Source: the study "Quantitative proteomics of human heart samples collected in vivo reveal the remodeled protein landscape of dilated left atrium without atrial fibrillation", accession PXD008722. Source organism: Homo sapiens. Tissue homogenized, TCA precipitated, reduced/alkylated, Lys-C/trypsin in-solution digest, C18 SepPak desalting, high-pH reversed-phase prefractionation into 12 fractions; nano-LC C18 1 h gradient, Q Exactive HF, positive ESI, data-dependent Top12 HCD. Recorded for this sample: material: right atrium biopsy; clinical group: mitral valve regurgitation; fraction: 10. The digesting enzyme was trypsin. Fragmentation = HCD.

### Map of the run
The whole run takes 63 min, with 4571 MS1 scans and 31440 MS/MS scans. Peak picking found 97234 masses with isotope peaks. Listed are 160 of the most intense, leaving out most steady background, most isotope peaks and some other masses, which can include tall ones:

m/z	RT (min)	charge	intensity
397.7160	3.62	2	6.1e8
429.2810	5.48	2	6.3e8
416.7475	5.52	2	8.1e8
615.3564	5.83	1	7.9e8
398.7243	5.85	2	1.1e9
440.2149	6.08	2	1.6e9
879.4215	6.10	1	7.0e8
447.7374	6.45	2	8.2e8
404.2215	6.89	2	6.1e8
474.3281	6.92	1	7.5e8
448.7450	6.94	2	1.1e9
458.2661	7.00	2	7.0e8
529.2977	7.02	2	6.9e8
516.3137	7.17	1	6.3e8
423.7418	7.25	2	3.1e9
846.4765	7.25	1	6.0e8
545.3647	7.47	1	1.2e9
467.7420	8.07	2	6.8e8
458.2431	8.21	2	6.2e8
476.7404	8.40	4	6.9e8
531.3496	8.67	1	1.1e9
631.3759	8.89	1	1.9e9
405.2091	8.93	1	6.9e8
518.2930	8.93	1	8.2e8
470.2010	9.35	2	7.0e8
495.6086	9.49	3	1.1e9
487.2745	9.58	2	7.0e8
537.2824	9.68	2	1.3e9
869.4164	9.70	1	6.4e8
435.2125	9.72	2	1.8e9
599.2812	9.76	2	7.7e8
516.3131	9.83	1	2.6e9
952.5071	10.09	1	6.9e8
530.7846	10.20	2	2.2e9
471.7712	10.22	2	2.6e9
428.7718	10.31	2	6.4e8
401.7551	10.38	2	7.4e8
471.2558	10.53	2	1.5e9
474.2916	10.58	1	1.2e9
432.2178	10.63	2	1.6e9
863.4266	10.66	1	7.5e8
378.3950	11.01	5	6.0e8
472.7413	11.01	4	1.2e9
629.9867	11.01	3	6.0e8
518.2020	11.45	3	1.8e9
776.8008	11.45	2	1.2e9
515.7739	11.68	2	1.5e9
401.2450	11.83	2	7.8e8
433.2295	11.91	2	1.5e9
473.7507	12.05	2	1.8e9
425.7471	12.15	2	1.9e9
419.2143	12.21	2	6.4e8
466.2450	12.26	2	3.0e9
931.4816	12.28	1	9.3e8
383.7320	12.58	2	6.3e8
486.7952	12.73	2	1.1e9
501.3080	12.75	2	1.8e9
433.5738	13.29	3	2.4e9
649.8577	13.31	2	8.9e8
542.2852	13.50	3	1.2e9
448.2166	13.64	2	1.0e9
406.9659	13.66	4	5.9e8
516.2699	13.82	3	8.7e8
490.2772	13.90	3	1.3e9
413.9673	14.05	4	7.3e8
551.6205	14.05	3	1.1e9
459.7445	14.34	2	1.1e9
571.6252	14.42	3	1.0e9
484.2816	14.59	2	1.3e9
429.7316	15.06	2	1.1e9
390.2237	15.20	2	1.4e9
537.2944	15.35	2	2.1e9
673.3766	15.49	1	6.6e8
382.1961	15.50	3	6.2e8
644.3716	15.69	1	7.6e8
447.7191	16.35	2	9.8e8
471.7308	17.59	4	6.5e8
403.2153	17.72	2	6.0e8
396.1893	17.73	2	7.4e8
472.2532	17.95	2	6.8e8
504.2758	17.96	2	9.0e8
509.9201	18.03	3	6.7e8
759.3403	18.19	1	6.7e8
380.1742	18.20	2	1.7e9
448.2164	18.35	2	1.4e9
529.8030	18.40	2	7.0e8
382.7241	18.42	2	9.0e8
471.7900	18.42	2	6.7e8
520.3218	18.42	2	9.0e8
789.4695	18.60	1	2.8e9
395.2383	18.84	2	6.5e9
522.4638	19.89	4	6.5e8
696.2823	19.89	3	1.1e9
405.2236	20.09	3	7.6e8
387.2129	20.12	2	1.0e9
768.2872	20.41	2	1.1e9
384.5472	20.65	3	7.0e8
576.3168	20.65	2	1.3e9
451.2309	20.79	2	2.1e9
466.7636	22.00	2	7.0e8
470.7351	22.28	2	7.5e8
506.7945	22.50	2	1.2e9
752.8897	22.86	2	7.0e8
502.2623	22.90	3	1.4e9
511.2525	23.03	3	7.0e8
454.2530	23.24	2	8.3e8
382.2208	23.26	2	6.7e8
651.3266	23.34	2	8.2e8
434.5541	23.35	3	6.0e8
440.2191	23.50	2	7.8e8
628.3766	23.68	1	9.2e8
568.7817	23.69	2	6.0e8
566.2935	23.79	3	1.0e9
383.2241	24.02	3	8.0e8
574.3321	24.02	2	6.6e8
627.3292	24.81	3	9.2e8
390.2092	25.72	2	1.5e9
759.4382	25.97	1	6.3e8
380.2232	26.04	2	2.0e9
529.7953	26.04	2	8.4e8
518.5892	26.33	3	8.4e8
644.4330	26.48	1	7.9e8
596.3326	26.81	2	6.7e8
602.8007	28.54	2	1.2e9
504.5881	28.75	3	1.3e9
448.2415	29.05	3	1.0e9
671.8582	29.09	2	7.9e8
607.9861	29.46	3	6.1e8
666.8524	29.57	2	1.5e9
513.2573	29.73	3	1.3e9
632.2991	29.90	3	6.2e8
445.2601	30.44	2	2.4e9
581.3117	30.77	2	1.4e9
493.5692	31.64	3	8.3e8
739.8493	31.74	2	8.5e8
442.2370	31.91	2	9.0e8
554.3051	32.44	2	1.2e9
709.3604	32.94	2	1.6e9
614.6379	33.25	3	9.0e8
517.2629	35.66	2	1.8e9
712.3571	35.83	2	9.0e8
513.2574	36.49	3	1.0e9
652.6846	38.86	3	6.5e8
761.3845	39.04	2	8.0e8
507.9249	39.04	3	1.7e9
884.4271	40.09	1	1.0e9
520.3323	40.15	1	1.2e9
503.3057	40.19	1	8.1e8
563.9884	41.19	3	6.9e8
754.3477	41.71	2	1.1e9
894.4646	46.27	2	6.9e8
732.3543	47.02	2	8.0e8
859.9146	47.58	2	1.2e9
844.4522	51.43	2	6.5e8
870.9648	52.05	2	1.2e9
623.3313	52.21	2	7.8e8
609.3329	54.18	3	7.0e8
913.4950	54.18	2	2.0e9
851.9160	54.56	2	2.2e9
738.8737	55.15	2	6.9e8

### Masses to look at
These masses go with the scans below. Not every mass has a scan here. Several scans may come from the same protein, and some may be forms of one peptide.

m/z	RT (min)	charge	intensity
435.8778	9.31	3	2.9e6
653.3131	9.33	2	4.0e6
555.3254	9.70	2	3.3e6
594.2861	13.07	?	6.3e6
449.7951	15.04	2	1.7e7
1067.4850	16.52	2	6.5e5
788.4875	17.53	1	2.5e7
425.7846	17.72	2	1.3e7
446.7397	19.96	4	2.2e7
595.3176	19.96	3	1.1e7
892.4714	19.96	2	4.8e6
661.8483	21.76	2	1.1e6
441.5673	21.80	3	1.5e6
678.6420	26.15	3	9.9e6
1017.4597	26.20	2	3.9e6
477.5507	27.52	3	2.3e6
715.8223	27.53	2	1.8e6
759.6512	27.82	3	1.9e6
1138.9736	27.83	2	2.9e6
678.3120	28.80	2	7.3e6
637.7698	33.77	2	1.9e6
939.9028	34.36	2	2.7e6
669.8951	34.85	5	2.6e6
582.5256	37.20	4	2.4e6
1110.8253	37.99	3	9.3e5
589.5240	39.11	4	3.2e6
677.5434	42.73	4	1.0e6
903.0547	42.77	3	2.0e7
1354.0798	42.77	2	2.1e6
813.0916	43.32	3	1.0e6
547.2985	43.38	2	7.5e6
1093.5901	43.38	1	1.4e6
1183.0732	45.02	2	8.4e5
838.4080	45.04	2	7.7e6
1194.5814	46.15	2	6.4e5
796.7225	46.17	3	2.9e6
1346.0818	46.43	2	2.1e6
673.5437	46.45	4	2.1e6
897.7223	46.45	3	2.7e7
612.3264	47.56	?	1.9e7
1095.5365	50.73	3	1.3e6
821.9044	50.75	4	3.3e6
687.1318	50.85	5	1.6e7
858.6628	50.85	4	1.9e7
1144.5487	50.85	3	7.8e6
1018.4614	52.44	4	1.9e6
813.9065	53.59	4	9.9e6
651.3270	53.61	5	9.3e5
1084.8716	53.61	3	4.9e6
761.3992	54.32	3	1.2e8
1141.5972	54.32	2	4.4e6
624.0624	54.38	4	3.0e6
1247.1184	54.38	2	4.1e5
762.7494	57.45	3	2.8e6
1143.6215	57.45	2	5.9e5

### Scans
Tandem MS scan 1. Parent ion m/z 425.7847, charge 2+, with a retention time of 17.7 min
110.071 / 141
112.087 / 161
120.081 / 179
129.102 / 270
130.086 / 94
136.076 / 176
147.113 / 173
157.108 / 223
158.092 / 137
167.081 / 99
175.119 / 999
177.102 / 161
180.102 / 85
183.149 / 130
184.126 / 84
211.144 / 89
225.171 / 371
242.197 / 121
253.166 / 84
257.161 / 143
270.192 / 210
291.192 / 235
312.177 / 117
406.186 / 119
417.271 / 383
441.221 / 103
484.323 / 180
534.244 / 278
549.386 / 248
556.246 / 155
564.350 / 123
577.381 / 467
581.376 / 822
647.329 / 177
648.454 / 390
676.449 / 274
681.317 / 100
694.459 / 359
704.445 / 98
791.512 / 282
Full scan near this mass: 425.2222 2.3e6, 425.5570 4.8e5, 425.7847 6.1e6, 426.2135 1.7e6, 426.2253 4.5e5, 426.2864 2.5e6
Best match: RLPPIVR (confidence 95%)
Fragment assignments:
y1: 175.119
y4: 484.323
y5: 581.376
y5++: 291.192
y6: 694.459
b2: 270.192
b5: 577.381
b6: 676.449
y1-H2O: 157.108
y1-NH3: 158.092
y2-NH3: 257.161
y5-NH3: 564.350
b2-NH3: 253.166
a2: 242.197
a5: 549.386
a6: 648.454
precursor-NH3++: 417.271
int(LP-CO): 183.149
int(LP): 211.144
imm R-NH3: 112.087

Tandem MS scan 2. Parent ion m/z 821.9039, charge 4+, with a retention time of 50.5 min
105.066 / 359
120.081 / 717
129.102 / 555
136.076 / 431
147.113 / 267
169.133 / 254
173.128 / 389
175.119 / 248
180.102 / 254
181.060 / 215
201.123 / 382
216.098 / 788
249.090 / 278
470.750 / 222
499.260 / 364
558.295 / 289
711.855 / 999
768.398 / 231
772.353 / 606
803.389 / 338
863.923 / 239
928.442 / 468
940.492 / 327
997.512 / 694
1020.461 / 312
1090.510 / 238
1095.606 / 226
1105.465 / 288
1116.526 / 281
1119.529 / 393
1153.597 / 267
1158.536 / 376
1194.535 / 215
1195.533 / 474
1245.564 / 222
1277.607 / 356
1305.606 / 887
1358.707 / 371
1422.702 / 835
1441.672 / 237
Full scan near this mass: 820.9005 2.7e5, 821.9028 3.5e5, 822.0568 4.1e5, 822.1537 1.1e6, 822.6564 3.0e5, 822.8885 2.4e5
Best match: SQAEDVRVEGSFPVTM(ox)LPGDGVGPELM(ox)HAVK (confidence 90%)
Fragment assignments:
y1: 147.113
y8: 940.492
y8++: 470.750
y9: 997.512
y9++: 499.260
y11: 1153.597
y14: 1422.702
y14++: 711.855
y15++: 768.398
b2: 216.098
b11: 1158.536
b12: 1305.606
y1-H2O: 129.102
y14-CH4SO: 1358.707
a12: 1277.607
int(VT-CO): 173.128
int(VT): 201.123
int(TM(ox)): 249.090
int(PVTM(ox)L): 558.295
imm F: 120.081

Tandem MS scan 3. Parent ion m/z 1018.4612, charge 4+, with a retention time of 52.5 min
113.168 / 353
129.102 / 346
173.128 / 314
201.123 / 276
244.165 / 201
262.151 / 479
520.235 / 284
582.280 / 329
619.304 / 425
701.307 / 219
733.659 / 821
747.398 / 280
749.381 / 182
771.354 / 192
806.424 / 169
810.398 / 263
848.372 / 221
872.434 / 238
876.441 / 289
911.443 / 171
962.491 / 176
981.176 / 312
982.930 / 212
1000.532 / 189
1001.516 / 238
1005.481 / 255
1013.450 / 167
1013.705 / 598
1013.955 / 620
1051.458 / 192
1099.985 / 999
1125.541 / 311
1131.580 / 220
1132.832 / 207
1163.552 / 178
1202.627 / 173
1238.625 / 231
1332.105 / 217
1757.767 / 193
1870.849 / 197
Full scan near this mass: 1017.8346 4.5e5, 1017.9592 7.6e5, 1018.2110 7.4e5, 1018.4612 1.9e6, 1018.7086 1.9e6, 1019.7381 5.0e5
Best match: SLEETLHTVDLSSDDDLPHDEEALEDSAEEKVEESR via the M+2 peak (confidence 90%)
Fragment assignments:
y2: 262.151
y4: 520.235
y5: 619.304
y6: 747.398
y7: 876.441
y8: 1005.481
y10: 1163.552
y10++: 582.280
y17++: 982.930
y18++: 1051.458
y18+++: 701.307
y19++: 1099.985
y19+++: 733.659
y20+++: 771.354
y30+++: 1132.832
b2: 201.123
b7: 810.398
b8: 911.443
b10: 1125.541
b11: 1238.625
b16: 1757.767
b17: 1870.849
a2: 173.128
precursor-H2O++++: 1013.450
precursor-NH3++++: 1013.705
precursor-NH3++++ M+1: 1013.955

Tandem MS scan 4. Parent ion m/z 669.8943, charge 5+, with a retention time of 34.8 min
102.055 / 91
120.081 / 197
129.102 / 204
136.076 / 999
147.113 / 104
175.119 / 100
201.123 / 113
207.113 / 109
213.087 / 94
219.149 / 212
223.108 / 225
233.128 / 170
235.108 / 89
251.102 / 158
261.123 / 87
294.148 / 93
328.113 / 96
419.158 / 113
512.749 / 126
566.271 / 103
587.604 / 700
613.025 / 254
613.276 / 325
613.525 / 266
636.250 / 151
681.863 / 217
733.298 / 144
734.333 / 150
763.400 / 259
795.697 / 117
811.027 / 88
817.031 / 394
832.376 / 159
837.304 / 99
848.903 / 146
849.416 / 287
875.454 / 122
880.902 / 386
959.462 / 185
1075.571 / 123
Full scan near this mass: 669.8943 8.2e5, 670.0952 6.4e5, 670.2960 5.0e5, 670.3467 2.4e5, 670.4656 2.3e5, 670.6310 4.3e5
Best match: VEDYEPYPDDGM(ox)GYGDYPKLPDRSQHER via the M+1 peak (confidence 80%) / VEDYEPYP(ox)DDGMGYGDYPKLPDRSQHER via the M+1 peak (confidence 5%) / none of these (confidence 15%)
The fragments leave the site open.
Fragment assignments for the first candidate:
y1: 175.119
y8++: 512.749
y11++: 681.863
y12++: 763.400
y14++: 849.416
y16++: 959.462
y21+++: 817.031
b5: 636.250
b6: 733.298
a2: 201.123
int(PDD): 328.113
imm E: 102.055
imm Y: 136.076

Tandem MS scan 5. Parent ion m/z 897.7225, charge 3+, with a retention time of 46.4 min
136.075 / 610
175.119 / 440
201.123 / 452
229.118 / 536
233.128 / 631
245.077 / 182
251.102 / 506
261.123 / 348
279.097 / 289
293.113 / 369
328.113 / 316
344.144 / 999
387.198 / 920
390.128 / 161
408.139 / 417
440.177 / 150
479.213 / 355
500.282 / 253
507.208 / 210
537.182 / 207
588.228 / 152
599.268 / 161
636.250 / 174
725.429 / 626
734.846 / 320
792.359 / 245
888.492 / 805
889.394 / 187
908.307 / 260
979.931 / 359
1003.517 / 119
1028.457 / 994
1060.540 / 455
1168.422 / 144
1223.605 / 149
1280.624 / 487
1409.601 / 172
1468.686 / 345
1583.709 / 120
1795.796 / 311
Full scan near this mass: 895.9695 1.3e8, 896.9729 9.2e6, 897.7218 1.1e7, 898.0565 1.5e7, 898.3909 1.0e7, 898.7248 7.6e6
Best match: VEDYEPYPDDGMGYGDYPKLPDR (confidence 99%)
Fragment assignments:
y1: 175.119
y3: 387.198
y4: 500.282
y6: 725.429
y7: 888.492
y8: 1003.517
y9: 1060.540
y10: 1223.605
y11: 1280.624
y13: 1468.686
y13++: 734.846
y14: 1583.709
y14++: 792.359
y16: 1795.796
y17++: 979.931
y18++: 1028.457
b2: 229.118
b3: 344.144
b4: 507.208
b5: 636.250
y16-H2O++: 889.394
a2: 201.123
a4: 479.213
int(PY-CO): 233.128
int(ED): 245.077
int(DY-CO): 251.102
int(PY): 261.123
int(DY): 279.097
int(YE): 293.113
int(PDD): 328.113
int(EDY-H2O): 390.128
int(EDY): 408.139
int(EDYE): 537.182
int(PYPDD): 588.228
imm Y: 136.075

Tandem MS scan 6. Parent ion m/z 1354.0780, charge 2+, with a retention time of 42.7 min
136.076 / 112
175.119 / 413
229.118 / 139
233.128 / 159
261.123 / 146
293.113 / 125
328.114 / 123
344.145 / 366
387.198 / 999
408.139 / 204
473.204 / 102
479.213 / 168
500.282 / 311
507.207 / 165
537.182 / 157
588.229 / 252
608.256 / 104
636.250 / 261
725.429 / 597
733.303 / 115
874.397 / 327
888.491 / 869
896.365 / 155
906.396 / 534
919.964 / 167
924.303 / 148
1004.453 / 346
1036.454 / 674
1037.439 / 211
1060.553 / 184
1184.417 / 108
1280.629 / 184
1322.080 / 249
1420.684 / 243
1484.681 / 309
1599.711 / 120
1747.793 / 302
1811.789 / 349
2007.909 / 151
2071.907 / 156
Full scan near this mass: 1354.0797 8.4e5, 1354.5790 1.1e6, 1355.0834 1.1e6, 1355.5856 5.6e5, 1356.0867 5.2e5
Compared with scan 5, the neutral mass is about 16.00 Da heavier. The peaks in common include scan 5's b4, b5, y1, y3, y4, y6, y7 and y11. Shifted by that mass, divided by the ion's charge: that scan's y13 to 1484.681, y14 to 1599.711, y16 to 1811.789, y18++ to 1036.454.
Best match: VEDYEPYPDDGM(ox)GYGDYPKLPDR (confidence 99%)
Fragment assignments:
y1: 175.119
y3: 387.198
y4: 500.282
y6: 725.429
y7: 888.491
y11: 1280.629
y13: 1484.681
y14: 1599.711
y16: 1811.789
y16++: 906.396
y18: 2071.907
y18++: 1036.454
b2: 229.118
b3: 344.145
b4: 507.207
b5: 636.250
b6: 733.303
b7: 896.365
y13-CH4SO: 1420.684
y16-CH4SO: 1747.793
y16-CH4SO++: 874.397
y18-CH4SO: 2007.909
y18-CH4SO++: 1004.453
a4: 479.213
a5: 608.256
precursor-CH4SO++: 1322.080
int(PY-CO): 233.128
int(PY): 261.123
int(YE): 293.113
int(PDD): 328.114
int(EDY): 408.139
int(PYPD): 473.204
int(EDYE): 537.182
int(PYPDD): 588.229
imm Y: 136.076

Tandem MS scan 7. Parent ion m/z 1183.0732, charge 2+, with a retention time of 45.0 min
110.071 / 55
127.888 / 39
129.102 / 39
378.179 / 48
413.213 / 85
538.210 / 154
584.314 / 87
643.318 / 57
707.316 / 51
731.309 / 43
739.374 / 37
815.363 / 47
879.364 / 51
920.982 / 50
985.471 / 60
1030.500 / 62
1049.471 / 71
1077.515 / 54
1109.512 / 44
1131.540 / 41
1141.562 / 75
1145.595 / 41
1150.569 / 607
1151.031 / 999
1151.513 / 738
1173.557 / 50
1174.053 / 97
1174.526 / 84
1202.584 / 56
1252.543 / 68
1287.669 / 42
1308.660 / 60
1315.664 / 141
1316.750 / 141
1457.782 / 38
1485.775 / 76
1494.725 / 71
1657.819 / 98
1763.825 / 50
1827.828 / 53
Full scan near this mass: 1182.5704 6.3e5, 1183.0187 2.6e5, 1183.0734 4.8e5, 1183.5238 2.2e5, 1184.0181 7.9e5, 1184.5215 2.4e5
Best match: ALC(cam)DRDVTVTAIGIGDM(ox)FHEK via the M+1 peak (confidence 90%)
Fragment assignments:
y3: 413.213
y5: 707.316
y7: 879.364
y9: 1049.471
b6: 731.309
b9: 1030.500
b10: 1131.540
b11: 1202.584
b12: 1315.664
b14: 1485.775
b16: 1657.819
b20++: 1109.512
y1-H2O: 129.102
y5-CH4SO: 643.318
y7-CH4SO: 815.363
y9-CH4SO: 985.471
a12: 1287.669
a14: 1457.782
precursor-CH4SO++: 1150.569
precursor-H2O++: 1173.557
precursor-NH3++: 1174.053
imm H: 110.071

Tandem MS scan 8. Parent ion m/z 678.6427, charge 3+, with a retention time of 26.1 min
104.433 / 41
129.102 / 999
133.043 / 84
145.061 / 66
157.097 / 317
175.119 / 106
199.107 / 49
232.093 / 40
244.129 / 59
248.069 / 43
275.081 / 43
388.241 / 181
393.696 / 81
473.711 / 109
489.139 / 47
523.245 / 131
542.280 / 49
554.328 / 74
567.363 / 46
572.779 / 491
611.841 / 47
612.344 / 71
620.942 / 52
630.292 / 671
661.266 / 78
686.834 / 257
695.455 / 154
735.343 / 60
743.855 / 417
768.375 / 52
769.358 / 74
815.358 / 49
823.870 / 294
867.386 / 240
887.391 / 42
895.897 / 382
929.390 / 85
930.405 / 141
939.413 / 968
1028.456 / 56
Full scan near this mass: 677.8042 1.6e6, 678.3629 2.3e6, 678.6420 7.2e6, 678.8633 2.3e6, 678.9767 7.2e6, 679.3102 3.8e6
Best match: GVSGSC(cam)NIDVVC(cam)PEGDGRR (confidence 99%)
Fragment assignments:
y1: 175.119
y3: 388.241
y7++: 393.696
y8++: 473.711
y9++: 523.245
y10++: 572.779
y11++: 630.292
y12++: 686.834
y13++: 743.855
y14++: 823.870
y15++: 867.386
y16++: 895.897
y17++: 939.413
b2: 157.097
b3: 244.129
b18++: 930.405
y5-H2O: 542.280
y7-H2O: 768.375
y7-NH3: 769.358
y8-NH3: 929.390
y9-NH3: 1028.456
y13-NH3++: 735.343
y14-NH3++: 815.358
y16-NH3++: 887.391
a2: 129.102
int(SG): 145.061
int(SGS): 232.093
int(SC(cam)): 248.069
int(C(cam)N): 275.081
imm C(cam): 133.043

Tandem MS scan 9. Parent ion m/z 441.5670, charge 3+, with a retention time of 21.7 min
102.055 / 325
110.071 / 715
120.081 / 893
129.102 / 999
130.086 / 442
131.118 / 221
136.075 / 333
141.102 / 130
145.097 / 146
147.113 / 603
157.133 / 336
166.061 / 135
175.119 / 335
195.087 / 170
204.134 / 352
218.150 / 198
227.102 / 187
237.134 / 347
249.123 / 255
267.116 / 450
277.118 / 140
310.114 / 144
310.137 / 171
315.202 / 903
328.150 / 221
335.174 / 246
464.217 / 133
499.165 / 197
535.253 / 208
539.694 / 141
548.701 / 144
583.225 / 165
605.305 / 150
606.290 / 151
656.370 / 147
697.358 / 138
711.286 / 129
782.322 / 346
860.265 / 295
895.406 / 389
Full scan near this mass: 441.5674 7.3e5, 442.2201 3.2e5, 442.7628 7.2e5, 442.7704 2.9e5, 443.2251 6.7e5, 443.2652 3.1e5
Best match: LC(cam)GDHLQAIPAK (confidence 99%)
Fragment assignments:
y1: 147.113
y2: 218.150
y3: 315.202
y11++: 605.305
b5: 583.225
b8: 895.406
y1-H2O: 129.102
y1-NH3: 130.086
int(GDH): 310.114
imm H: 110.071

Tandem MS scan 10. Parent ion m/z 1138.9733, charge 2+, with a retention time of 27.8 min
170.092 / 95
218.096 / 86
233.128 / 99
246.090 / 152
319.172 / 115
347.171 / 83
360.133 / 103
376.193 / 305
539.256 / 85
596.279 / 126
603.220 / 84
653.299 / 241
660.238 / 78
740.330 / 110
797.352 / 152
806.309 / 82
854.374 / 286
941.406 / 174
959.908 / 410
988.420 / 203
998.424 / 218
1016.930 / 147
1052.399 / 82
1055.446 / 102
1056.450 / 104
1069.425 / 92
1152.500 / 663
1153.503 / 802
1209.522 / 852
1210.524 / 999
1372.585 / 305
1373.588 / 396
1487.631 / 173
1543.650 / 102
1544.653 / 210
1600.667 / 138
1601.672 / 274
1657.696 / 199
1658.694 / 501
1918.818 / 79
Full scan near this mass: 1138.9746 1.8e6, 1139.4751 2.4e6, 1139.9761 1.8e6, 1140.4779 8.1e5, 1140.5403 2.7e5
Best match: NMGGPYGGGNYGPGGSGGSGGYGGRS (confidence 99%)
Fragment assignments:
y3: 319.172
y4: 376.193
y5: 539.256
y6: 596.279
y7: 653.299
y8: 740.330
y9: 797.352
y10: 854.374
y11: 941.406
y12: 998.424
y13: 1055.446
y14: 1152.500
y15: 1209.522
y16: 1372.585
y18: 1543.650
y19: 1600.667
y20: 1657.696
b2: 246.090
b4: 360.133
b6-NH3: 603.220
b7-NH3: 660.238
a2: 218.096
y13 M+1: 1056.450
y14 M+1: 1153.503
y15 M+1: 1210.524
y16 M+1: 1373.588

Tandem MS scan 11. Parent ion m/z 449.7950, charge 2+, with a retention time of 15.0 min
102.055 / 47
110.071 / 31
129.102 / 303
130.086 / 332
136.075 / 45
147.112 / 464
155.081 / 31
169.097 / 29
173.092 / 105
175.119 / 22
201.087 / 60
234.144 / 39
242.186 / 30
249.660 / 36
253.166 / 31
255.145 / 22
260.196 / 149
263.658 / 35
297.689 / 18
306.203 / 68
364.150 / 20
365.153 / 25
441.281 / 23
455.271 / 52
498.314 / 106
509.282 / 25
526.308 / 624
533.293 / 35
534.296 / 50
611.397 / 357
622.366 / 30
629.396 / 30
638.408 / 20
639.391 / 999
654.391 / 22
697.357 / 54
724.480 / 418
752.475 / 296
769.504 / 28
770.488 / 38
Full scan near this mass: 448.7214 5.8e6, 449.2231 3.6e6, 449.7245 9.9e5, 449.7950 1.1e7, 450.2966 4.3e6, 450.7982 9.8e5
Best match: LRANALIK (confidence 99%)
Fragment assignments:
y1: 147.112
y2: 260.196
y6: 629.396
b4: 455.271
b5: 526.308
b5++: 263.658
b6: 639.391
b7: 752.475
y1-H2O: 129.102
y1-NH3: 130.086
y2-H2O: 242.186
b2-NH3: 253.166
b5-NH3: 509.282
b5-NH3++: 255.145
b6-NH3: 622.366
a5: 498.314
a6: 611.397
a7: 724.480
precursor-NH3++: 441.281

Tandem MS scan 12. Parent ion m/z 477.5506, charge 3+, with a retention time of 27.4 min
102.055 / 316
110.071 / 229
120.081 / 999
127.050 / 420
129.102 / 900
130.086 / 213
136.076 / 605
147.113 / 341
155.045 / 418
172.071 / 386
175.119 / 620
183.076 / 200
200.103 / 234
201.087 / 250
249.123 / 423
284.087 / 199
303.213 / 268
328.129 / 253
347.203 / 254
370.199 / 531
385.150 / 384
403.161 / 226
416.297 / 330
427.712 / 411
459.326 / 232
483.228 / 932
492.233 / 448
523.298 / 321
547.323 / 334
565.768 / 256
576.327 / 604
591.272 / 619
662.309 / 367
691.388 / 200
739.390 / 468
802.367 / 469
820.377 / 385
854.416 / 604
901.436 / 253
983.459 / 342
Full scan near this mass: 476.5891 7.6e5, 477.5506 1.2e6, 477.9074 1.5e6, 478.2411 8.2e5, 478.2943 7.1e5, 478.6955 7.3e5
Best match: GNEFEDYC(cam)LKR (confidence 99%)
Fragment assignments:
y1: 175.119
y2: 303.213
y3: 416.297
y4: 576.327
y5: 739.390
y5++: 370.199
y6: 854.416
y6++: 427.712
y7: 983.459
y7++: 492.233
y8++: 565.768
b2: 172.071
y7-H2O++: 483.228
b2-NH3: 155.045
b3-NH3: 284.087
imm E: 102.055
imm F: 120.081
imm Y: 136.076

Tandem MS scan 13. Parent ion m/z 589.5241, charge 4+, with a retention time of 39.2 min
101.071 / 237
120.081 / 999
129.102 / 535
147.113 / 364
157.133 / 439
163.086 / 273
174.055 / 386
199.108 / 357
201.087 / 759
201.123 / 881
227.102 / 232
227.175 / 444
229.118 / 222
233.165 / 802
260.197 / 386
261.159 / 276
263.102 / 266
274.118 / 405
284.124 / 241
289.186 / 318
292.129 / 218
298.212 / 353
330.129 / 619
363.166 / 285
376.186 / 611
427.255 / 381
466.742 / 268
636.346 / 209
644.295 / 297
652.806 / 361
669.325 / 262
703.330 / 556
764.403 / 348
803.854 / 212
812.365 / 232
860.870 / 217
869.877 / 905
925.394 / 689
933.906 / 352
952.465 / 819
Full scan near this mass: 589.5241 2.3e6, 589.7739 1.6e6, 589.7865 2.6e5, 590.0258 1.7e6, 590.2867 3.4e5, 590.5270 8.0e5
Best match: IFDLQDW(diox)TQEDERDKDAAK (confidence 90%)
Fragment assignments:
y1: 147.113
y3: 289.186
y8++: 466.742
y11++: 652.806
y12++: 703.330
y13++: 812.365
y14++: 869.877
y15++: 933.906
b2: 261.159
b3: 376.186
y1-H2O: 129.102
y2-NH3: 201.123
y11-NH3++: 644.295
y13-NH3++: 803.854
y14-H2O++: 860.870
y15-NH3++: 925.394
a2: 233.165
int(DL): 229.118
int(FD): 263.102
imm Q: 101.071
imm F: 120.081

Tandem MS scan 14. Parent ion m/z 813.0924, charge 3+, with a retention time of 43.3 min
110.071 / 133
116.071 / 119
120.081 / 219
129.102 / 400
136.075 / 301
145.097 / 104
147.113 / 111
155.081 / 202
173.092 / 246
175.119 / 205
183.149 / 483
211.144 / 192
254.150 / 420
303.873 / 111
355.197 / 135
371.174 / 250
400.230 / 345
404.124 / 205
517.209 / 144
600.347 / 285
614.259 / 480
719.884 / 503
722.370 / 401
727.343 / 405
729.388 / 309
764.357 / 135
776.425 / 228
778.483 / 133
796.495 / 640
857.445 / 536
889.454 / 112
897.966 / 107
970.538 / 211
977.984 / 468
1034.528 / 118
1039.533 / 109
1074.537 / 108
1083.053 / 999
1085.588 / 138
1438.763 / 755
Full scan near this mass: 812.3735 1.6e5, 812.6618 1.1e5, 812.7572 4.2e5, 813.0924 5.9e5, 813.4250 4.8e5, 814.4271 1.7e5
Best match: ATVPIC(cam)QDIPEKNIQESLPQR via the M+1 peak (confidence 99%)
Fragment assignments:
y1: 175.119
y3: 400.230
y5: 600.347
y6: 729.388
y7: 857.445
y8: 970.538
y12: 1438.763
y12++: 719.884
y13++: 776.425
y15++: 897.966
y16++: 977.984
y17++: 1034.528
y18++: 1083.053
y18+++: 722.370
b2: 173.092
y15-NH3++: 889.454
y18-NH3++: 1074.537
b2-H2O: 155.081
b3-H2O: 254.150
a2: 145.097
int(PI-CO): 183.149
int(PI): 211.144
int(PEK): 355.197
int(PIC(cam)): 371.174
int(C(cam)QD): 404.124
int(IC(cam)QD): 517.209
int(PIC(cam)QD): 614.259
int(PIC(cam)QDI): 727.343

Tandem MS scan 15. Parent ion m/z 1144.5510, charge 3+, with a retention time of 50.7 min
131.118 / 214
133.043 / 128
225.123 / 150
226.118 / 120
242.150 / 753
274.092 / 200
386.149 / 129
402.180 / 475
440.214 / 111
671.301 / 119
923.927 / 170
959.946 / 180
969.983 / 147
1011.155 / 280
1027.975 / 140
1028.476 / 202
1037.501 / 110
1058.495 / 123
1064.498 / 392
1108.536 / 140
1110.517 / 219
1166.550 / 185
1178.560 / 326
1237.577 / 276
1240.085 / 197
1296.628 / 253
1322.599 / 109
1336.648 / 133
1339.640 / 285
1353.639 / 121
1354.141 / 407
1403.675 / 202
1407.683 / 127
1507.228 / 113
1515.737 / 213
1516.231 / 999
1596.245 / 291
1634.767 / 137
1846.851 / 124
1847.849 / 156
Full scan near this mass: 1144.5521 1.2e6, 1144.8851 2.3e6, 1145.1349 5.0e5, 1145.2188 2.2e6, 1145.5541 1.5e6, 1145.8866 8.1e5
Best match: LQC(cam)PQVDLFYLHAPDHGTPVEETLHAC(cam)QR (confidence 90%)
Fragment assignments:
y5: 671.301
y11: 1339.640
y14: 1634.767
y16: 1846.851
y16++: 923.927
y18++: 1027.975
y23++: 1353.639
y26++: 1515.737
b2: 242.150
b3: 402.180
y26-NH3++: 1507.228
b2-NH3: 225.123
int(QC(cam)P): 386.149
int(PQVD): 440.214
imm C(cam): 133.043
y18++ M+1: 1028.476
y16 M+1: 1847.849

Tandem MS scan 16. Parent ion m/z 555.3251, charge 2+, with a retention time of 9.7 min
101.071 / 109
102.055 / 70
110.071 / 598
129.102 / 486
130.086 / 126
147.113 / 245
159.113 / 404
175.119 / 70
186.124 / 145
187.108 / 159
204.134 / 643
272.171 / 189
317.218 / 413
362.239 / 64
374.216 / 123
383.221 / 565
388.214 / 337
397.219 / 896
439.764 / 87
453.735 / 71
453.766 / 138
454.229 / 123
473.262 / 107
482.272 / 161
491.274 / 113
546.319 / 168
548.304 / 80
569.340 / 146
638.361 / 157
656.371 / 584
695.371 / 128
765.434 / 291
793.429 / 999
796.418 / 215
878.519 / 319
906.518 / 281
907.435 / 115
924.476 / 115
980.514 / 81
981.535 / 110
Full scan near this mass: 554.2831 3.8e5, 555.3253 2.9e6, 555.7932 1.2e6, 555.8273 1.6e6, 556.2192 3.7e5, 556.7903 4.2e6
Best match: AREVISHIGK (confidence 99%)
Fragment assignments:
y1: 147.113
y2: 204.134
y3: 317.218
b5: 569.340
b6: 656.371
b7: 793.429
b7++: 397.219
b8: 906.518
b9++: 482.272
y1-H2O: 129.102
y1-NH3: 130.086
y2-H2O: 186.124
y2-NH3: 187.108
b6-H2O: 638.361
b7-H2O++: 388.214
b9-H2O++: 473.262
a7: 765.434
a8: 878.519
precursor-H2O++: 546.319
imm E: 102.055
imm H: 110.071
Apparently also in the isolation window: SVQTFADKSK (2+, m/z 555.79): y3 362.239, y5 548.304, y6 695.371, y7 796.418, y8 924.476

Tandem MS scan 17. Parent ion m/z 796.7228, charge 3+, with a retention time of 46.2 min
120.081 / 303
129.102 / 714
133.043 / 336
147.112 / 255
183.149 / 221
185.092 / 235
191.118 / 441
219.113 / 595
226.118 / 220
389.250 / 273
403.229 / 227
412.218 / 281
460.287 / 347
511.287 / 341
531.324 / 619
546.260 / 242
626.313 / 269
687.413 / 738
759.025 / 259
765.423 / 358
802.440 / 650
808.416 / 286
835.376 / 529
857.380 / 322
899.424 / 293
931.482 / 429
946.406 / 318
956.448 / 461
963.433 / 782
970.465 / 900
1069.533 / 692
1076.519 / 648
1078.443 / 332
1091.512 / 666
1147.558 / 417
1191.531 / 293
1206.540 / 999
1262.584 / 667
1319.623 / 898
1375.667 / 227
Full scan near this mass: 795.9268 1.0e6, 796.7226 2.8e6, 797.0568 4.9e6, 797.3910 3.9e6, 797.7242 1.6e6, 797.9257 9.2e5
Best match: IPSLNVDC(cam)AVLDC(cam)EDGVAANKK (confidence 99%)
Fragment assignments:
y1: 147.112
y3: 389.250
y4: 460.287
y5: 531.324
y7: 687.413
y8: 802.440
y9: 931.482
y10: 1091.512
y10++: 546.260
y11: 1206.540
y12: 1319.623
y21+++: 759.025
b8: 899.424
b9: 970.465
b10: 1069.533
y1-H2O: 129.102
a2: 183.149
int(PS): 185.092
int(PSLN): 412.218
int(PSLNV): 511.287
int(PSLNVD): 626.313
imm C(cam): 133.043

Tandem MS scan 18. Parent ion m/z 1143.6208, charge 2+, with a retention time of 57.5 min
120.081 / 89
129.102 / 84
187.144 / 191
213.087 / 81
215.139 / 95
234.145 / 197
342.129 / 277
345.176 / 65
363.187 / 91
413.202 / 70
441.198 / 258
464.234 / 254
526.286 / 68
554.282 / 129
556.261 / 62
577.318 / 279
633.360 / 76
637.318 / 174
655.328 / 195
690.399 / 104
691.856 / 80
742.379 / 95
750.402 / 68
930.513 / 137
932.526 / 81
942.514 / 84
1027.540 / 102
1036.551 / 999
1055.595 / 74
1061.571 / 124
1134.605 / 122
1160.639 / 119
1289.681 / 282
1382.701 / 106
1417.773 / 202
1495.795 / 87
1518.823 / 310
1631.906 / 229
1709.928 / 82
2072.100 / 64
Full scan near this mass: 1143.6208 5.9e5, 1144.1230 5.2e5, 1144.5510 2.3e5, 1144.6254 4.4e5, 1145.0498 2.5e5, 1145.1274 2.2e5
Best match: TLPDEVLTKEVEELILTESK (confidence 99%)
Fragment assignments:
y2: 234.145
y3: 363.187
y4: 464.234
y5: 577.318
y6: 690.399
y8: 932.526
y9: 1061.571
y10: 1160.639
y11: 1289.681
y12: 1417.773
y13: 1518.823
y14: 1631.906
y16++: 930.513
y18: 2072.100
y18++: 1036.551
b2: 215.139
b5: 556.261
b6: 655.328
b13++: 742.379
b15: 1709.928
y1-H2O: 129.102
y3-H2O: 345.176
y18-H2O++: 1027.540
b6-H2O: 637.318
b7-H2O: 750.402
a2: 187.144
precursor-H2O++: 1134.605
int(PD): 213.087
int(PDE): 342.129
int(PDEV): 441.198
int(PDEVL): 554.282

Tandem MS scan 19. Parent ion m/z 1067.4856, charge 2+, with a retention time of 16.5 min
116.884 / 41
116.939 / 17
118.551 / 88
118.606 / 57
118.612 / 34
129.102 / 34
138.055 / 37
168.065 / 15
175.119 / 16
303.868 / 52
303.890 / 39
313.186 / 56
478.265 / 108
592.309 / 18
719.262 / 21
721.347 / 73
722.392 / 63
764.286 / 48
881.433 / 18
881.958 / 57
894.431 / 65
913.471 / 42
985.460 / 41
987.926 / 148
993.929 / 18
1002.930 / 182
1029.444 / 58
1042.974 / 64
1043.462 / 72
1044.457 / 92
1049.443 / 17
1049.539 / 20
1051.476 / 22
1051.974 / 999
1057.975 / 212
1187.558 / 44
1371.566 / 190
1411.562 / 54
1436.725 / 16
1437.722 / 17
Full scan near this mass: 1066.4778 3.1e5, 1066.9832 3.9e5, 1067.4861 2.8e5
Best match: unknown

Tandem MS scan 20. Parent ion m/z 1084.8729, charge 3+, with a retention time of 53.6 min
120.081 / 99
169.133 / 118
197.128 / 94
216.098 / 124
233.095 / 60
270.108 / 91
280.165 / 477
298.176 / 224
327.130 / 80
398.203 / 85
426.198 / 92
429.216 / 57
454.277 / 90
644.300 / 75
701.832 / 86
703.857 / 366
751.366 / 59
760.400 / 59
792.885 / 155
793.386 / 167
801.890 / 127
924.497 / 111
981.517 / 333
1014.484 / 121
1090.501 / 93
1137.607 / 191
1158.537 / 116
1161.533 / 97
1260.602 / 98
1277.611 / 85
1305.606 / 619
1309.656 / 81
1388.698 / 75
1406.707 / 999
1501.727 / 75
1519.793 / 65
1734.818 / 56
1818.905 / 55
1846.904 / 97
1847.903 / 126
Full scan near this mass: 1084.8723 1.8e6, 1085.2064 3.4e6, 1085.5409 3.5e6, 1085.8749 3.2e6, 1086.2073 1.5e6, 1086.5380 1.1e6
Relative to scan 2, this peptide measures about 31.99 Da lighter. The peaks in common include scan 2's b2, b11 and b12.
Best match: SQAEDVRVEGSFPVTMLPGDGVGPELMHAVK (confidence 90%)
Fragment assignments:
y4: 454.277
y8: 924.497
y9: 981.517
y11: 1137.607
y13: 1309.656
y14: 1406.707
y14++: 703.857
y15: 1519.793
y15++: 760.400
b2: 216.098
b9: 1014.484
b11: 1158.537
b12: 1305.606
b13++: 701.832
b14: 1501.727
b14++: 751.366
b15++: 801.890
b17: 1846.904
y14-H2O: 1388.698
b3-NH3: 270.108
b12-H2O++: 644.300
b15-H2O++: 792.885
a12: 1277.611
a17: 1818.905
int(PV-CO): 169.133
int(PV): 197.128
int(TM): 233.095
int(PVT-H2O): 280.165
int(PVT): 298.176
int(PGDG): 327.130
int(PGDGV): 426.198
int(PVTM): 429.216
imm F: 120.081
b15-H2O++ M+1: 793.386
b17 M+1: 1847.903

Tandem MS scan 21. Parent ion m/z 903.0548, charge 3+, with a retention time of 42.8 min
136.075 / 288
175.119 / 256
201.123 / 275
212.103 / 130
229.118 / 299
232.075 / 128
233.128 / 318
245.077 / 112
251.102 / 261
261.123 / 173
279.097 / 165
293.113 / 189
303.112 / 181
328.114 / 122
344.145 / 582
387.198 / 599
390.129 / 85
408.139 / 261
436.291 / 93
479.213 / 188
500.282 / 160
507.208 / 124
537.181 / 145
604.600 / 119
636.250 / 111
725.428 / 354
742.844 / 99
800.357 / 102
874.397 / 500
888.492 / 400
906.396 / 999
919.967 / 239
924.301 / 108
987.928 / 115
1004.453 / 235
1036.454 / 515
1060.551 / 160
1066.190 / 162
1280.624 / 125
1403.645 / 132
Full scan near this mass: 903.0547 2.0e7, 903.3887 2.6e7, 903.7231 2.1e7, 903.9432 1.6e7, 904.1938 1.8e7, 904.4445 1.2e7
The same neutral mass as scan 6, in a different charge state and at about the same time. The peaks in common include that scan's y1, y3, y4, y6, y7, y11, y16++ and y18++.
Best match: VEDYEPYPDDGM(ox)GYGDYPKLPDR (confidence 99%)
Fragment assignments:
y1: 175.119
y3: 387.198
y4: 500.282
y6: 725.428
y7: 888.492
y11: 1280.624
y13++: 742.844
y14++: 800.357
y16++: 906.396
y17++: 987.928
y18++: 1036.454
b2: 229.118
b3: 344.145
b4: 507.208
b5: 636.250
y16-CH4SO++: 874.397
y18-CH4SO++: 1004.453
a2: 201.123
a4: 479.213
int(PY-CO): 233.128
int(ED): 245.077
int(DY-CO): 251.102
int(PY): 261.123
int(DY): 279.097
int(YE): 293.113
int(PDD): 328.114
int(EDY-H2O): 390.129
int(EDY): 408.139
int(PKLP): 436.291
int(EDYE): 537.181
imm Y: 136.075

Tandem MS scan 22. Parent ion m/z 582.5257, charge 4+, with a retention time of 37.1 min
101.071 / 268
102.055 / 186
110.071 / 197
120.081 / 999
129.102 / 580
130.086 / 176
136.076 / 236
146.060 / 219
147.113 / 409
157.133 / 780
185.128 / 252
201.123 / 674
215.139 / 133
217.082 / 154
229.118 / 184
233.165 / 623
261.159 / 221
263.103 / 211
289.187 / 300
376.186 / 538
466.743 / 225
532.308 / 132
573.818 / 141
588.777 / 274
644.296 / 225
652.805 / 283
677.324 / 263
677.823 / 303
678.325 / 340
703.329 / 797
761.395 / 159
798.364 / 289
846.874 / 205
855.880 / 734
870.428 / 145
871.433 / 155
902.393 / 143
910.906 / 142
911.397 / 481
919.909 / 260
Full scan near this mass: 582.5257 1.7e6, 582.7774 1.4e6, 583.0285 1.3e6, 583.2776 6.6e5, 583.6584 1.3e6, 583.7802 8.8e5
Relative to scan 13, this peptide measures about 27.99 Da lighter. Recurring here: that scan's b2, b3, y1, y3, y8++, y11++ and y12++. Moved by the same mass, divided by the ion's charge: that scan's y13++ to 798.364, y14++ to 855.880, y15++ to 919.909.
Best match: IFDLQDW(kyn)TQEDERDKDAAK (confidence 90%)
Fragment assignments:
y1: 147.113
y3: 289.187
y5: 532.308
y8++: 466.743
y10++: 588.777
y11++: 652.805
y12++: 703.329
y13++: 798.364
y14++: 855.880
y15++: 919.909
b2: 261.159
b3: 376.186
y1-H2O: 129.102
y1-NH3: 130.086
y2-NH3: 201.123
y11-NH3++: 644.296
y14-H2O++: 846.874
y15-H2O++: 910.906
y15-NH3++: 911.397
a2: 233.165
int(DL): 229.118
int(FD): 263.103
imm Q: 101.071
imm E: 102.055
imm F: 120.081

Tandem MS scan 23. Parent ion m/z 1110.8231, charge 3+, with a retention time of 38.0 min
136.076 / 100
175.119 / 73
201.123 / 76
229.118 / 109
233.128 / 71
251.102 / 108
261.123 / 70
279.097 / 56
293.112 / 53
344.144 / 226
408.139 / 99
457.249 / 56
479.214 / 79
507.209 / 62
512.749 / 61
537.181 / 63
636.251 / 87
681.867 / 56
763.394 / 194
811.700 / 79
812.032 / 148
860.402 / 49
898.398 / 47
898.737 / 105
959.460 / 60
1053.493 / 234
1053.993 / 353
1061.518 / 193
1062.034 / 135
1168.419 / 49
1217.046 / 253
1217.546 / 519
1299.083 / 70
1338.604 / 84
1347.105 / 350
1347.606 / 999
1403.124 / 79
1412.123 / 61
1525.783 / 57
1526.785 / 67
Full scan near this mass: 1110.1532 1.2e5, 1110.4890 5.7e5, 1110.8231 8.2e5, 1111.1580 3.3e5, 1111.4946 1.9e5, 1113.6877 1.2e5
Best match: VEDYEPYPDDGMGYGDYPKLPDRSQHER via the M+2 peak (confidence 90%)
Fragment assignments:
y1: 175.119
y8++: 512.749
y11++: 681.867
y12: 1525.783
y12++: 763.394
y16++: 959.460
y18++: 1053.493
y21++: 1217.046
y23++: 1347.105
b2: 229.118
b3: 344.144
b4: 507.209
b5: 636.251
y24-NH3++: 1403.124
a2: 201.123
a4: 479.214
int(EDY): 408.139
int(EDYE): 537.181
imm Y: 136.076
y18++ M+1: 1053.993
y21++ M+1: 1217.546
y23++ M+1: 1347.606
y12 M+1: 1526.785

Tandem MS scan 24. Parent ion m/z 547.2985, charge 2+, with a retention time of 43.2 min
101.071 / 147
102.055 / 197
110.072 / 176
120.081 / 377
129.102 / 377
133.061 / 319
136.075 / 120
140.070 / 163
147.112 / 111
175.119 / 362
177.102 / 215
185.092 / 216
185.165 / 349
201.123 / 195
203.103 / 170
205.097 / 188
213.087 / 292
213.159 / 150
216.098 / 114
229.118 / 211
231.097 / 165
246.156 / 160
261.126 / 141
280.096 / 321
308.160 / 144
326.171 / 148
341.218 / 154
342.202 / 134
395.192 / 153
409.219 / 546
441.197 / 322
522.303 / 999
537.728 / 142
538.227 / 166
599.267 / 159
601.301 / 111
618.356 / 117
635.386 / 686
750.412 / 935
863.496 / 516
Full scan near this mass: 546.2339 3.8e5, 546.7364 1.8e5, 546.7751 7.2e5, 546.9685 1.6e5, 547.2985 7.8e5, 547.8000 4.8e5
Best match: ETLDILYAR (confidence 99%)
Fragment assignments:
y1: 175.119
y2: 246.156
y3: 409.219
y4: 522.303
y5: 635.386
y6: 750.412
y7: 863.496
b2: 231.097
y5-NH3: 618.356
b2-H2O: 213.087
b3-H2O: 326.171
b4-H2O: 441.197
a1: 102.055
a2: 203.103
int(LD-CO): 201.123
int(LD): 229.118
int(LDI): 342.202
imm Y: 136.075

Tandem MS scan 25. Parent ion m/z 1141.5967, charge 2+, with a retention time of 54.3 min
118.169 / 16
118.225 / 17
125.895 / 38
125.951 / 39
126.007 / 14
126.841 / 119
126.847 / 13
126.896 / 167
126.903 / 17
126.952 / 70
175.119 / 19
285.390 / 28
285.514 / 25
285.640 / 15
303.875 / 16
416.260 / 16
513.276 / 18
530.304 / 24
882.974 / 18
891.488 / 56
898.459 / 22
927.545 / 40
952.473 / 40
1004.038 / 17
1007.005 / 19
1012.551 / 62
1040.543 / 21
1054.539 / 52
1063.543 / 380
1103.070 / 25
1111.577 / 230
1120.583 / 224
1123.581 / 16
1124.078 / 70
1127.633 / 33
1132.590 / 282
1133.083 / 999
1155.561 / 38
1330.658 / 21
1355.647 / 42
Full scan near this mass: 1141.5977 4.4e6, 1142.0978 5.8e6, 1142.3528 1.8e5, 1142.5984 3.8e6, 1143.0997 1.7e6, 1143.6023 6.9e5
Best match: (ac)-SELEQLRQEAEQLRNQIR (confidence 90%)
Fragment assignments:
y1: 175.119
y3: 416.260
y4: 530.304
y7: 927.545
y9: 1127.633
y14++: 891.488
y16++: 1012.551
b7: 898.459
b9: 1155.561
b11: 1355.647
b17++: 1054.539
y4-NH3: 513.276
y14-NH3++: 882.974
y16-NH3++: 1004.038
precursor-H2O++: 1132.590
precursor-NH3++: 1133.083

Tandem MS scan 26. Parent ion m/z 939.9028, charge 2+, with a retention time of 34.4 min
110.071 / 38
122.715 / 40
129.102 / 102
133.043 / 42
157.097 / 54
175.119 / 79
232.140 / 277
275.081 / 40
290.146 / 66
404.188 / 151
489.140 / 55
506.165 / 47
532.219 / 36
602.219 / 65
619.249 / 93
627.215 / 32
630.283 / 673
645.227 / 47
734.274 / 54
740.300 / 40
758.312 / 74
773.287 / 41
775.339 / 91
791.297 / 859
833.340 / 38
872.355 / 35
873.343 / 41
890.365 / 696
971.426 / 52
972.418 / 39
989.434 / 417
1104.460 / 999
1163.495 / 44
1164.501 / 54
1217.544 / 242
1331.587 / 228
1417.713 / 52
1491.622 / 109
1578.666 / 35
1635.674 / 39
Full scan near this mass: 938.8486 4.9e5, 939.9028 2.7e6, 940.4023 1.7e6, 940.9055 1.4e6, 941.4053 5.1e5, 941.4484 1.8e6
Best match: no reliable match

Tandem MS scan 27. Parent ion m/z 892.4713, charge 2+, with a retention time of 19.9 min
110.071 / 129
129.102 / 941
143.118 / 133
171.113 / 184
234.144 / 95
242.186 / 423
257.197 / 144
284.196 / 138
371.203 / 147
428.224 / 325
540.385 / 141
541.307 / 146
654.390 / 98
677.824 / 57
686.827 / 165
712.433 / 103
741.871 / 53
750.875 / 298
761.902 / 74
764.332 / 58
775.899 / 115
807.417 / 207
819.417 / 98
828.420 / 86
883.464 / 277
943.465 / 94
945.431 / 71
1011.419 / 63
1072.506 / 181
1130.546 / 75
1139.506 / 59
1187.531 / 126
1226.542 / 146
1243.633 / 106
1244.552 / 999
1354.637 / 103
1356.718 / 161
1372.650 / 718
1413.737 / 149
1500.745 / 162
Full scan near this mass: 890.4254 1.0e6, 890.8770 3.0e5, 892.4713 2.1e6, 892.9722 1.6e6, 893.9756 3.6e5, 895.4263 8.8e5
Best match: GILKKGDEC(cam)ELLGHSK (confidence 99%)
Fragment assignments:
y2: 234.144
y3: 371.203
y4: 428.224
y5: 541.307
y6: 654.390
y8: 943.465
y9: 1072.506
y10: 1187.531
y11: 1244.552
y12: 1372.650
y12++: 686.827
y13: 1500.745
y13++: 750.875
y14++: 807.417
b2: 171.113
b3: 284.196
b5: 540.385
b7: 712.433
b10: 1130.546
b11: 1243.633
b12: 1356.718
b13: 1413.737
b14++: 775.899
b15++: 819.417
y1-H2O: 129.102
y11-H2O: 1226.542
y12-H2O: 1354.637
y12-H2O++: 677.824
y13-H2O++: 741.871
a2: 143.118
precursor-H2O++: 883.464
int(LK): 242.186
int(KK): 257.197
imm H: 110.071

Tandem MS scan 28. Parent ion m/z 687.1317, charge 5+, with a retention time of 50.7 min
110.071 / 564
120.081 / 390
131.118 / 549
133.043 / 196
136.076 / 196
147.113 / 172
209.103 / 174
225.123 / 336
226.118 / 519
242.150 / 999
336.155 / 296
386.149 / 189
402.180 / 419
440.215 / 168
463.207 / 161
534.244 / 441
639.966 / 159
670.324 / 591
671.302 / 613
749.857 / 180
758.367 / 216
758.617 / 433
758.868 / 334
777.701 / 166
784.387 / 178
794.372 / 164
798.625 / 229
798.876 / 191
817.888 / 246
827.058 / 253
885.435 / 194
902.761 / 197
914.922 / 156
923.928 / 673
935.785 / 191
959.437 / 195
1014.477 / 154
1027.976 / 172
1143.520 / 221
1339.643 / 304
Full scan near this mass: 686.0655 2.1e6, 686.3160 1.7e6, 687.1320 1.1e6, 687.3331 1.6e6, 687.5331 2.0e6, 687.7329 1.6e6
Same neutral mass as scan 15, at another charge and at about the same time. The peaks in common include scan 15's b2, b3, y5, y11, y16++ and y18++.
Best match: LQC(cam)PQVDLFYLHAPDHGTPVEETLHAC(cam)QR (confidence 99%)
Fragment assignments:
y3: 463.207
y4: 534.244
y5: 671.302
y5++: 336.155
y6: 784.387
y7: 885.435
y8: 1014.477
y9: 1143.520
y11: 1339.643
y11++: 670.324
y14++: 817.888
y16++: 923.928
y17++: 959.437
y17+++: 639.966
y18++: 1027.976
y20+++: 777.701
y23+++: 902.761
y24+++: 935.785
b2: 242.150
b3: 402.180
y16-H2O++: 914.922
b2-NH3: 225.123
int(HA): 209.103
int(PQ): 226.118
int(QC(cam)P): 386.149
int(PQVD): 440.215
imm H: 110.071
imm F: 120.081
imm C(cam): 133.043
imm Y: 136.076

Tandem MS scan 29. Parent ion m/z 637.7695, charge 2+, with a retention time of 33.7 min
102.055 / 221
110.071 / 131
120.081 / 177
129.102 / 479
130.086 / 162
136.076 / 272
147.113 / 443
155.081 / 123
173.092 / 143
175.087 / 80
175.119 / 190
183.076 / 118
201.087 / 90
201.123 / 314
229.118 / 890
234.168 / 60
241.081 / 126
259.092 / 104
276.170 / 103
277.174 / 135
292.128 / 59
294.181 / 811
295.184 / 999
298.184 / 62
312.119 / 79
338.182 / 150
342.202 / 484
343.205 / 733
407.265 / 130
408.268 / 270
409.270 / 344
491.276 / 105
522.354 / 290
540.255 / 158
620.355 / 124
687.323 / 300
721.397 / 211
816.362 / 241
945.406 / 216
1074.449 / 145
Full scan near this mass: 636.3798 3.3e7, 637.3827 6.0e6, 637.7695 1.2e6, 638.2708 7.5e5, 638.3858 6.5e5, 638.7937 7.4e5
Best match: EAEEEFW(ox)YR (confidence 90%)
Fragment assignments:
y1: 175.119
y2: 338.182
y3: 540.255
y4: 687.323
y5: 816.362
y6: 945.406
y7: 1074.449
b2: 201.087
b2-H2O: 183.076
b3-H2O: 312.119
a1: 102.055
a2: 173.092
imm F: 120.081
imm Y: 136.076

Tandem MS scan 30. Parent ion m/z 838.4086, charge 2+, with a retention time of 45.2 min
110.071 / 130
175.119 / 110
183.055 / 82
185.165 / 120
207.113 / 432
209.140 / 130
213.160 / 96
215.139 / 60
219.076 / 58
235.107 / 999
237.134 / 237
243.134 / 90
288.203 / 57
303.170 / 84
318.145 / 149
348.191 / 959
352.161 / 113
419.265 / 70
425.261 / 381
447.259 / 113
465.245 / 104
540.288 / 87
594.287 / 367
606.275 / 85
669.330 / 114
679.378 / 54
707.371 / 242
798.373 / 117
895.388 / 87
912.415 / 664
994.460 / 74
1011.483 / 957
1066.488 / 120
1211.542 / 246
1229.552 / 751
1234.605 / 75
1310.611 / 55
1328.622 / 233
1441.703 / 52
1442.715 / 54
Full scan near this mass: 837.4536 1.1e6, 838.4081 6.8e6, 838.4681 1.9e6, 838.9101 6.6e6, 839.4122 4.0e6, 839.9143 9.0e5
Best match: no peptide assigned

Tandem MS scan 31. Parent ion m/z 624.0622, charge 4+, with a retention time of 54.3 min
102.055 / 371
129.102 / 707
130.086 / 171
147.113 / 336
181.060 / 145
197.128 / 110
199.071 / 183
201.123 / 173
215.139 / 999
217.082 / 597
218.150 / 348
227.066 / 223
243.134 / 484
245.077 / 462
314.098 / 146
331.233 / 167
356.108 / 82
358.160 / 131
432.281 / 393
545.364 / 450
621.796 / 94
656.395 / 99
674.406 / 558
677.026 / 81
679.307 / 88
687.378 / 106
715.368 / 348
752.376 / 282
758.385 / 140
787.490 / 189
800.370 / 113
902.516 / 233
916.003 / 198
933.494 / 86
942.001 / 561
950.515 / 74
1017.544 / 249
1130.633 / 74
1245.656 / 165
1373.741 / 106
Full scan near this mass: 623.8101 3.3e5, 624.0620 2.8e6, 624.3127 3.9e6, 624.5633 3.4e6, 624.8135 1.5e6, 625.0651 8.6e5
Best match: LEDEC(cam)TELKKDIDDLELTLAK via the M+2 peak (confidence 90%)
Fragment assignments:
y1: 147.113
y2: 218.150
y3: 331.233
y4: 432.281
y5: 545.364
y6: 674.406
y7: 787.490
y8: 902.516
y9: 1017.544
y10: 1130.633
y11: 1245.656
y12: 1373.741
y12++: 687.378
b2: 243.134
b3: 358.160
y1-H2O: 129.102
y1-NH3: 130.086
y2-NH3: 201.123
y6-H2O: 656.395
a2: 215.139
int(ED-CO): 217.082
int(ED-H2O): 227.066
int(ED): 245.077
imm E: 102.055

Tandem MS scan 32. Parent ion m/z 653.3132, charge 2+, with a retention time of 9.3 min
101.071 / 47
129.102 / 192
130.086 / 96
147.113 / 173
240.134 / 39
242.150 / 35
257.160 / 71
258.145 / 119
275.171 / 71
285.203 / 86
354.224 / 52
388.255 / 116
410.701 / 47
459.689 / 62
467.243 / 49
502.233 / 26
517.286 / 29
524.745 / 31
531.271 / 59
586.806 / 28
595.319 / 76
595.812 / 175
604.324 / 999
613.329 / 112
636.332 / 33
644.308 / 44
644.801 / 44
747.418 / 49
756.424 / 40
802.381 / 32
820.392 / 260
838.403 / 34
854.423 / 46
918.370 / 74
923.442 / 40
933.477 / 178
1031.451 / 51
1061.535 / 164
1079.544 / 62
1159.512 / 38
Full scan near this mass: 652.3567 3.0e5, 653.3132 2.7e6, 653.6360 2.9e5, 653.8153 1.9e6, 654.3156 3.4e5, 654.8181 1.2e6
Best match: RKS(ph)YTSDLQK (confidence 98%)
Fragment assignments:
y1: 147.113
y2: 275.171
y3: 388.255
y7: 854.423
b2: 285.203
b7: 918.370
b7++: 459.689
b8: 1031.451
b9: 1159.512
y1-H2O: 129.102
y1-NH3: 130.086
y2-H2O: 257.160
y2-NH3: 258.145
y8-H3PO4: 923.442
b3-H3PO4: 354.224
b4-H3PO4: 517.286
b7-H3PO4: 820.392
b7-H3PO4++: 410.701
b8-H3PO4: 933.477
b8-H3PO4++: 467.243
b9-H3PO4: 1061.535
b9-H3PO4++: 531.271
precursor-H3PO4++: 604.324
precursor-H2O++: 644.308
precursor-NH3++: 644.801
int(LQ): 242.150
imm Q: 101.071

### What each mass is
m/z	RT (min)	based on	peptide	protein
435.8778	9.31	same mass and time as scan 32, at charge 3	RKS(ph)YTSDLQK	LMO7
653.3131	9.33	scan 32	RKS(ph)YTSDLQK	LMO7
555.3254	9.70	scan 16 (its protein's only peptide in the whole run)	AREVISHIGK	STX18 (rests on one peptide)
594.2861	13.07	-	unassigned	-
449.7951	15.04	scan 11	LRANALIK	TOMM70
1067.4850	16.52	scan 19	unassigned	-
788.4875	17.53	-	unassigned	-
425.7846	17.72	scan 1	RLPPIVR	SMS (or a close relative)
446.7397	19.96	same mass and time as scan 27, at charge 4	GILKKGDEC(cam)ELLGHSK	TUFM
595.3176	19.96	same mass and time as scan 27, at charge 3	GILKKGDEC(cam)ELLGHSK	TUFM
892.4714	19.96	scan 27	GILKKGDEC(cam)ELLGHSK	TUFM
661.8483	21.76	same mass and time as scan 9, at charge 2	LC(cam)GDHLQAIPAK	UNG
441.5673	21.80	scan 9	LC(cam)GDHLQAIPAK	UNG
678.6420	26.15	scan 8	GVSGSC(cam)NIDVVC(cam)PEGDGRR	Protease 1 (P15636) of Achromobacter lyticus, a contaminant
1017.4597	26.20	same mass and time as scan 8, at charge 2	GVSGSC(cam)NIDVVC(cam)PEGDGRR	Protease 1 (P15636) of Achromobacter lyticus, a contaminant
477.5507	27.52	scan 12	GNEFEDYC(cam)LKR	DDX6
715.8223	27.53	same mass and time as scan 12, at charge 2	GNEFEDYC(cam)LKR	DDX6
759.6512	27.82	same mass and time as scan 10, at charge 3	NMGGPYGGGNYGPGGSGGSGGYGGRS	HNRNPA2B1
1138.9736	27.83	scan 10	NMGGPYGGGNYGPGGSGGSGGYGGRS	HNRNPA2B1
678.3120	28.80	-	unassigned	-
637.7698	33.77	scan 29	EAEEEFW(ox)YR	NDUFB9
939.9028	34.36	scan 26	unassigned	-
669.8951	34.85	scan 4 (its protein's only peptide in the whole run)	VEDYEPYPDDGM(ox)GYGDYPKLPDRSQHER via the M+1 peak (site uncertain)	NDUFB8 (rests on one peptide)
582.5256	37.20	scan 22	IFDLQDW(kyn)TQEDERDKDAAK	SUCLA2
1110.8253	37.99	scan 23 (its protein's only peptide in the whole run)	VEDYEPYPDDGMGYGDYPKLPDRSQHER via the M+2 peak	NDUFB8 (rests on one peptide)
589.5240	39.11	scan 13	IFDLQDW(diox)TQEDERDKDAAK	SUCLA2
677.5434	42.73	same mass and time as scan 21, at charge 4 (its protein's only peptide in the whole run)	VEDYEPYPDDGM(ox)GYGDYPKLPDR	NDUFB8 (rests on one peptide)
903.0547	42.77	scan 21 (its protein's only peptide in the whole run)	VEDYEPYPDDGM(ox)GYGDYPKLPDR	NDUFB8 (rests on one peptide)
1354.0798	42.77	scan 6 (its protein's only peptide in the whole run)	VEDYEPYPDDGM(ox)GYGDYPKLPDR	NDUFB8 (rests on one peptide)
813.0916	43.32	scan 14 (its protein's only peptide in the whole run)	ATVPIC(cam)QDIPEKNIQESLPQR via the M+1 peak	GUCY1A1 (rests on one peptide)
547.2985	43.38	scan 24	ETLDILYAR	CLYBL
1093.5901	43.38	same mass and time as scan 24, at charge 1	ETLDILYAR	CLYBL
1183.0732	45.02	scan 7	ALC(cam)DRDVTVTAIGIGDM(ox)FHEK via the M+1 peak	COL6A2
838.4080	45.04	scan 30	unassigned	-
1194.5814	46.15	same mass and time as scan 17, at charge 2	IPSLNVDC(cam)AVLDC(cam)EDGVAANKK	CLYBL
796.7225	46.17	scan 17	IPSLNVDC(cam)AVLDC(cam)EDGVAANKK	CLYBL
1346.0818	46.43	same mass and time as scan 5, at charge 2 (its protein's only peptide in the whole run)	VEDYEPYPDDGMGYGDYPKLPDR	NDUFB8 (rests on one peptide)
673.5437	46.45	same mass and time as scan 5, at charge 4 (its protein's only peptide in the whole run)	VEDYEPYPDDGMGYGDYPKLPDR	NDUFB8 (rests on one peptide)
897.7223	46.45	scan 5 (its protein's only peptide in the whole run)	VEDYEPYPDDGMGYGDYPKLPDR	NDUFB8 (rests on one peptide)
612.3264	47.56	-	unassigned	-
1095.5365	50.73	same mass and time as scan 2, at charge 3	SQAEDVRVEGSFPVTM(ox)LPGDGVGPELM(ox)HAVK	IDH3B
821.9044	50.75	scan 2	SQAEDVRVEGSFPVTM(ox)LPGDGVGPELM(ox)HAVK	IDH3B
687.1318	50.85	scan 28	LQC(cam)PQVDLFYLHAPDHGTPVEETLHAC(cam)QR	AKR7A2
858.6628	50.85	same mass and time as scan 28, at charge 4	LQC(cam)PQVDLFYLHAPDHGTPVEETLHAC(cam)QR	AKR7A2
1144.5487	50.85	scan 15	LQC(cam)PQVDLFYLHAPDHGTPVEETLHAC(cam)QR	AKR7A2
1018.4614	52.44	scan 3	SLEETLHTVDLSSDDDLPHDEEALEDSAEEKVEESR via the M+2 peak	CAVIN2
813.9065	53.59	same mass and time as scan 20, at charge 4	SQAEDVRVEGSFPVTMLPGDGVGPELMHAVK	IDH3B
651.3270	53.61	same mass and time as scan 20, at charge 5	SQAEDVRVEGSFPVTMLPGDGVGPELMHAVK	IDH3B
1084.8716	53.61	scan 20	SQAEDVRVEGSFPVTMLPGDGVGPELMHAVK	IDH3B
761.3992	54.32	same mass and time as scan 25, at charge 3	(ac)-SELEQLRQEAEQLRNQIR	GNB2
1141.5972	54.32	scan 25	(ac)-SELEQLRQEAEQLRNQIR	GNB2
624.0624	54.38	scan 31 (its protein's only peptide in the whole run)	LEDEC(cam)TELKKDIDDLELTLAK via the M+2 peak	MYH7B (rests on one peptide)
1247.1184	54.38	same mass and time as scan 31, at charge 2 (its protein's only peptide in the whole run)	LEDEC(cam)TELKKDIDDLELTLAK via the M+2 peak	MYH7B (rests on one peptide)
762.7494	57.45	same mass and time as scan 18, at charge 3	TLPDEVLTKEVEELILTESK	API5
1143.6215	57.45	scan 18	TLPDEVLTKEVEELILTESK	API5

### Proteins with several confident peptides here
- Scans 4, 5, 6, 21 and 23: 2 peptides of NADH dehydrogenase [ubiquinone] 1 beta subcomplex subunit 8, mitochondrial (NDUFB8, O95169). These scans cover residues 59-86 of its 186 residues.
- Scans 17 and 24: 2 peptides of Citramalyl-CoA lyase, mitochondrial (CLYBL, Q8N0X4). These scans cover residues 62-83 and 218-226 of its 340 residues.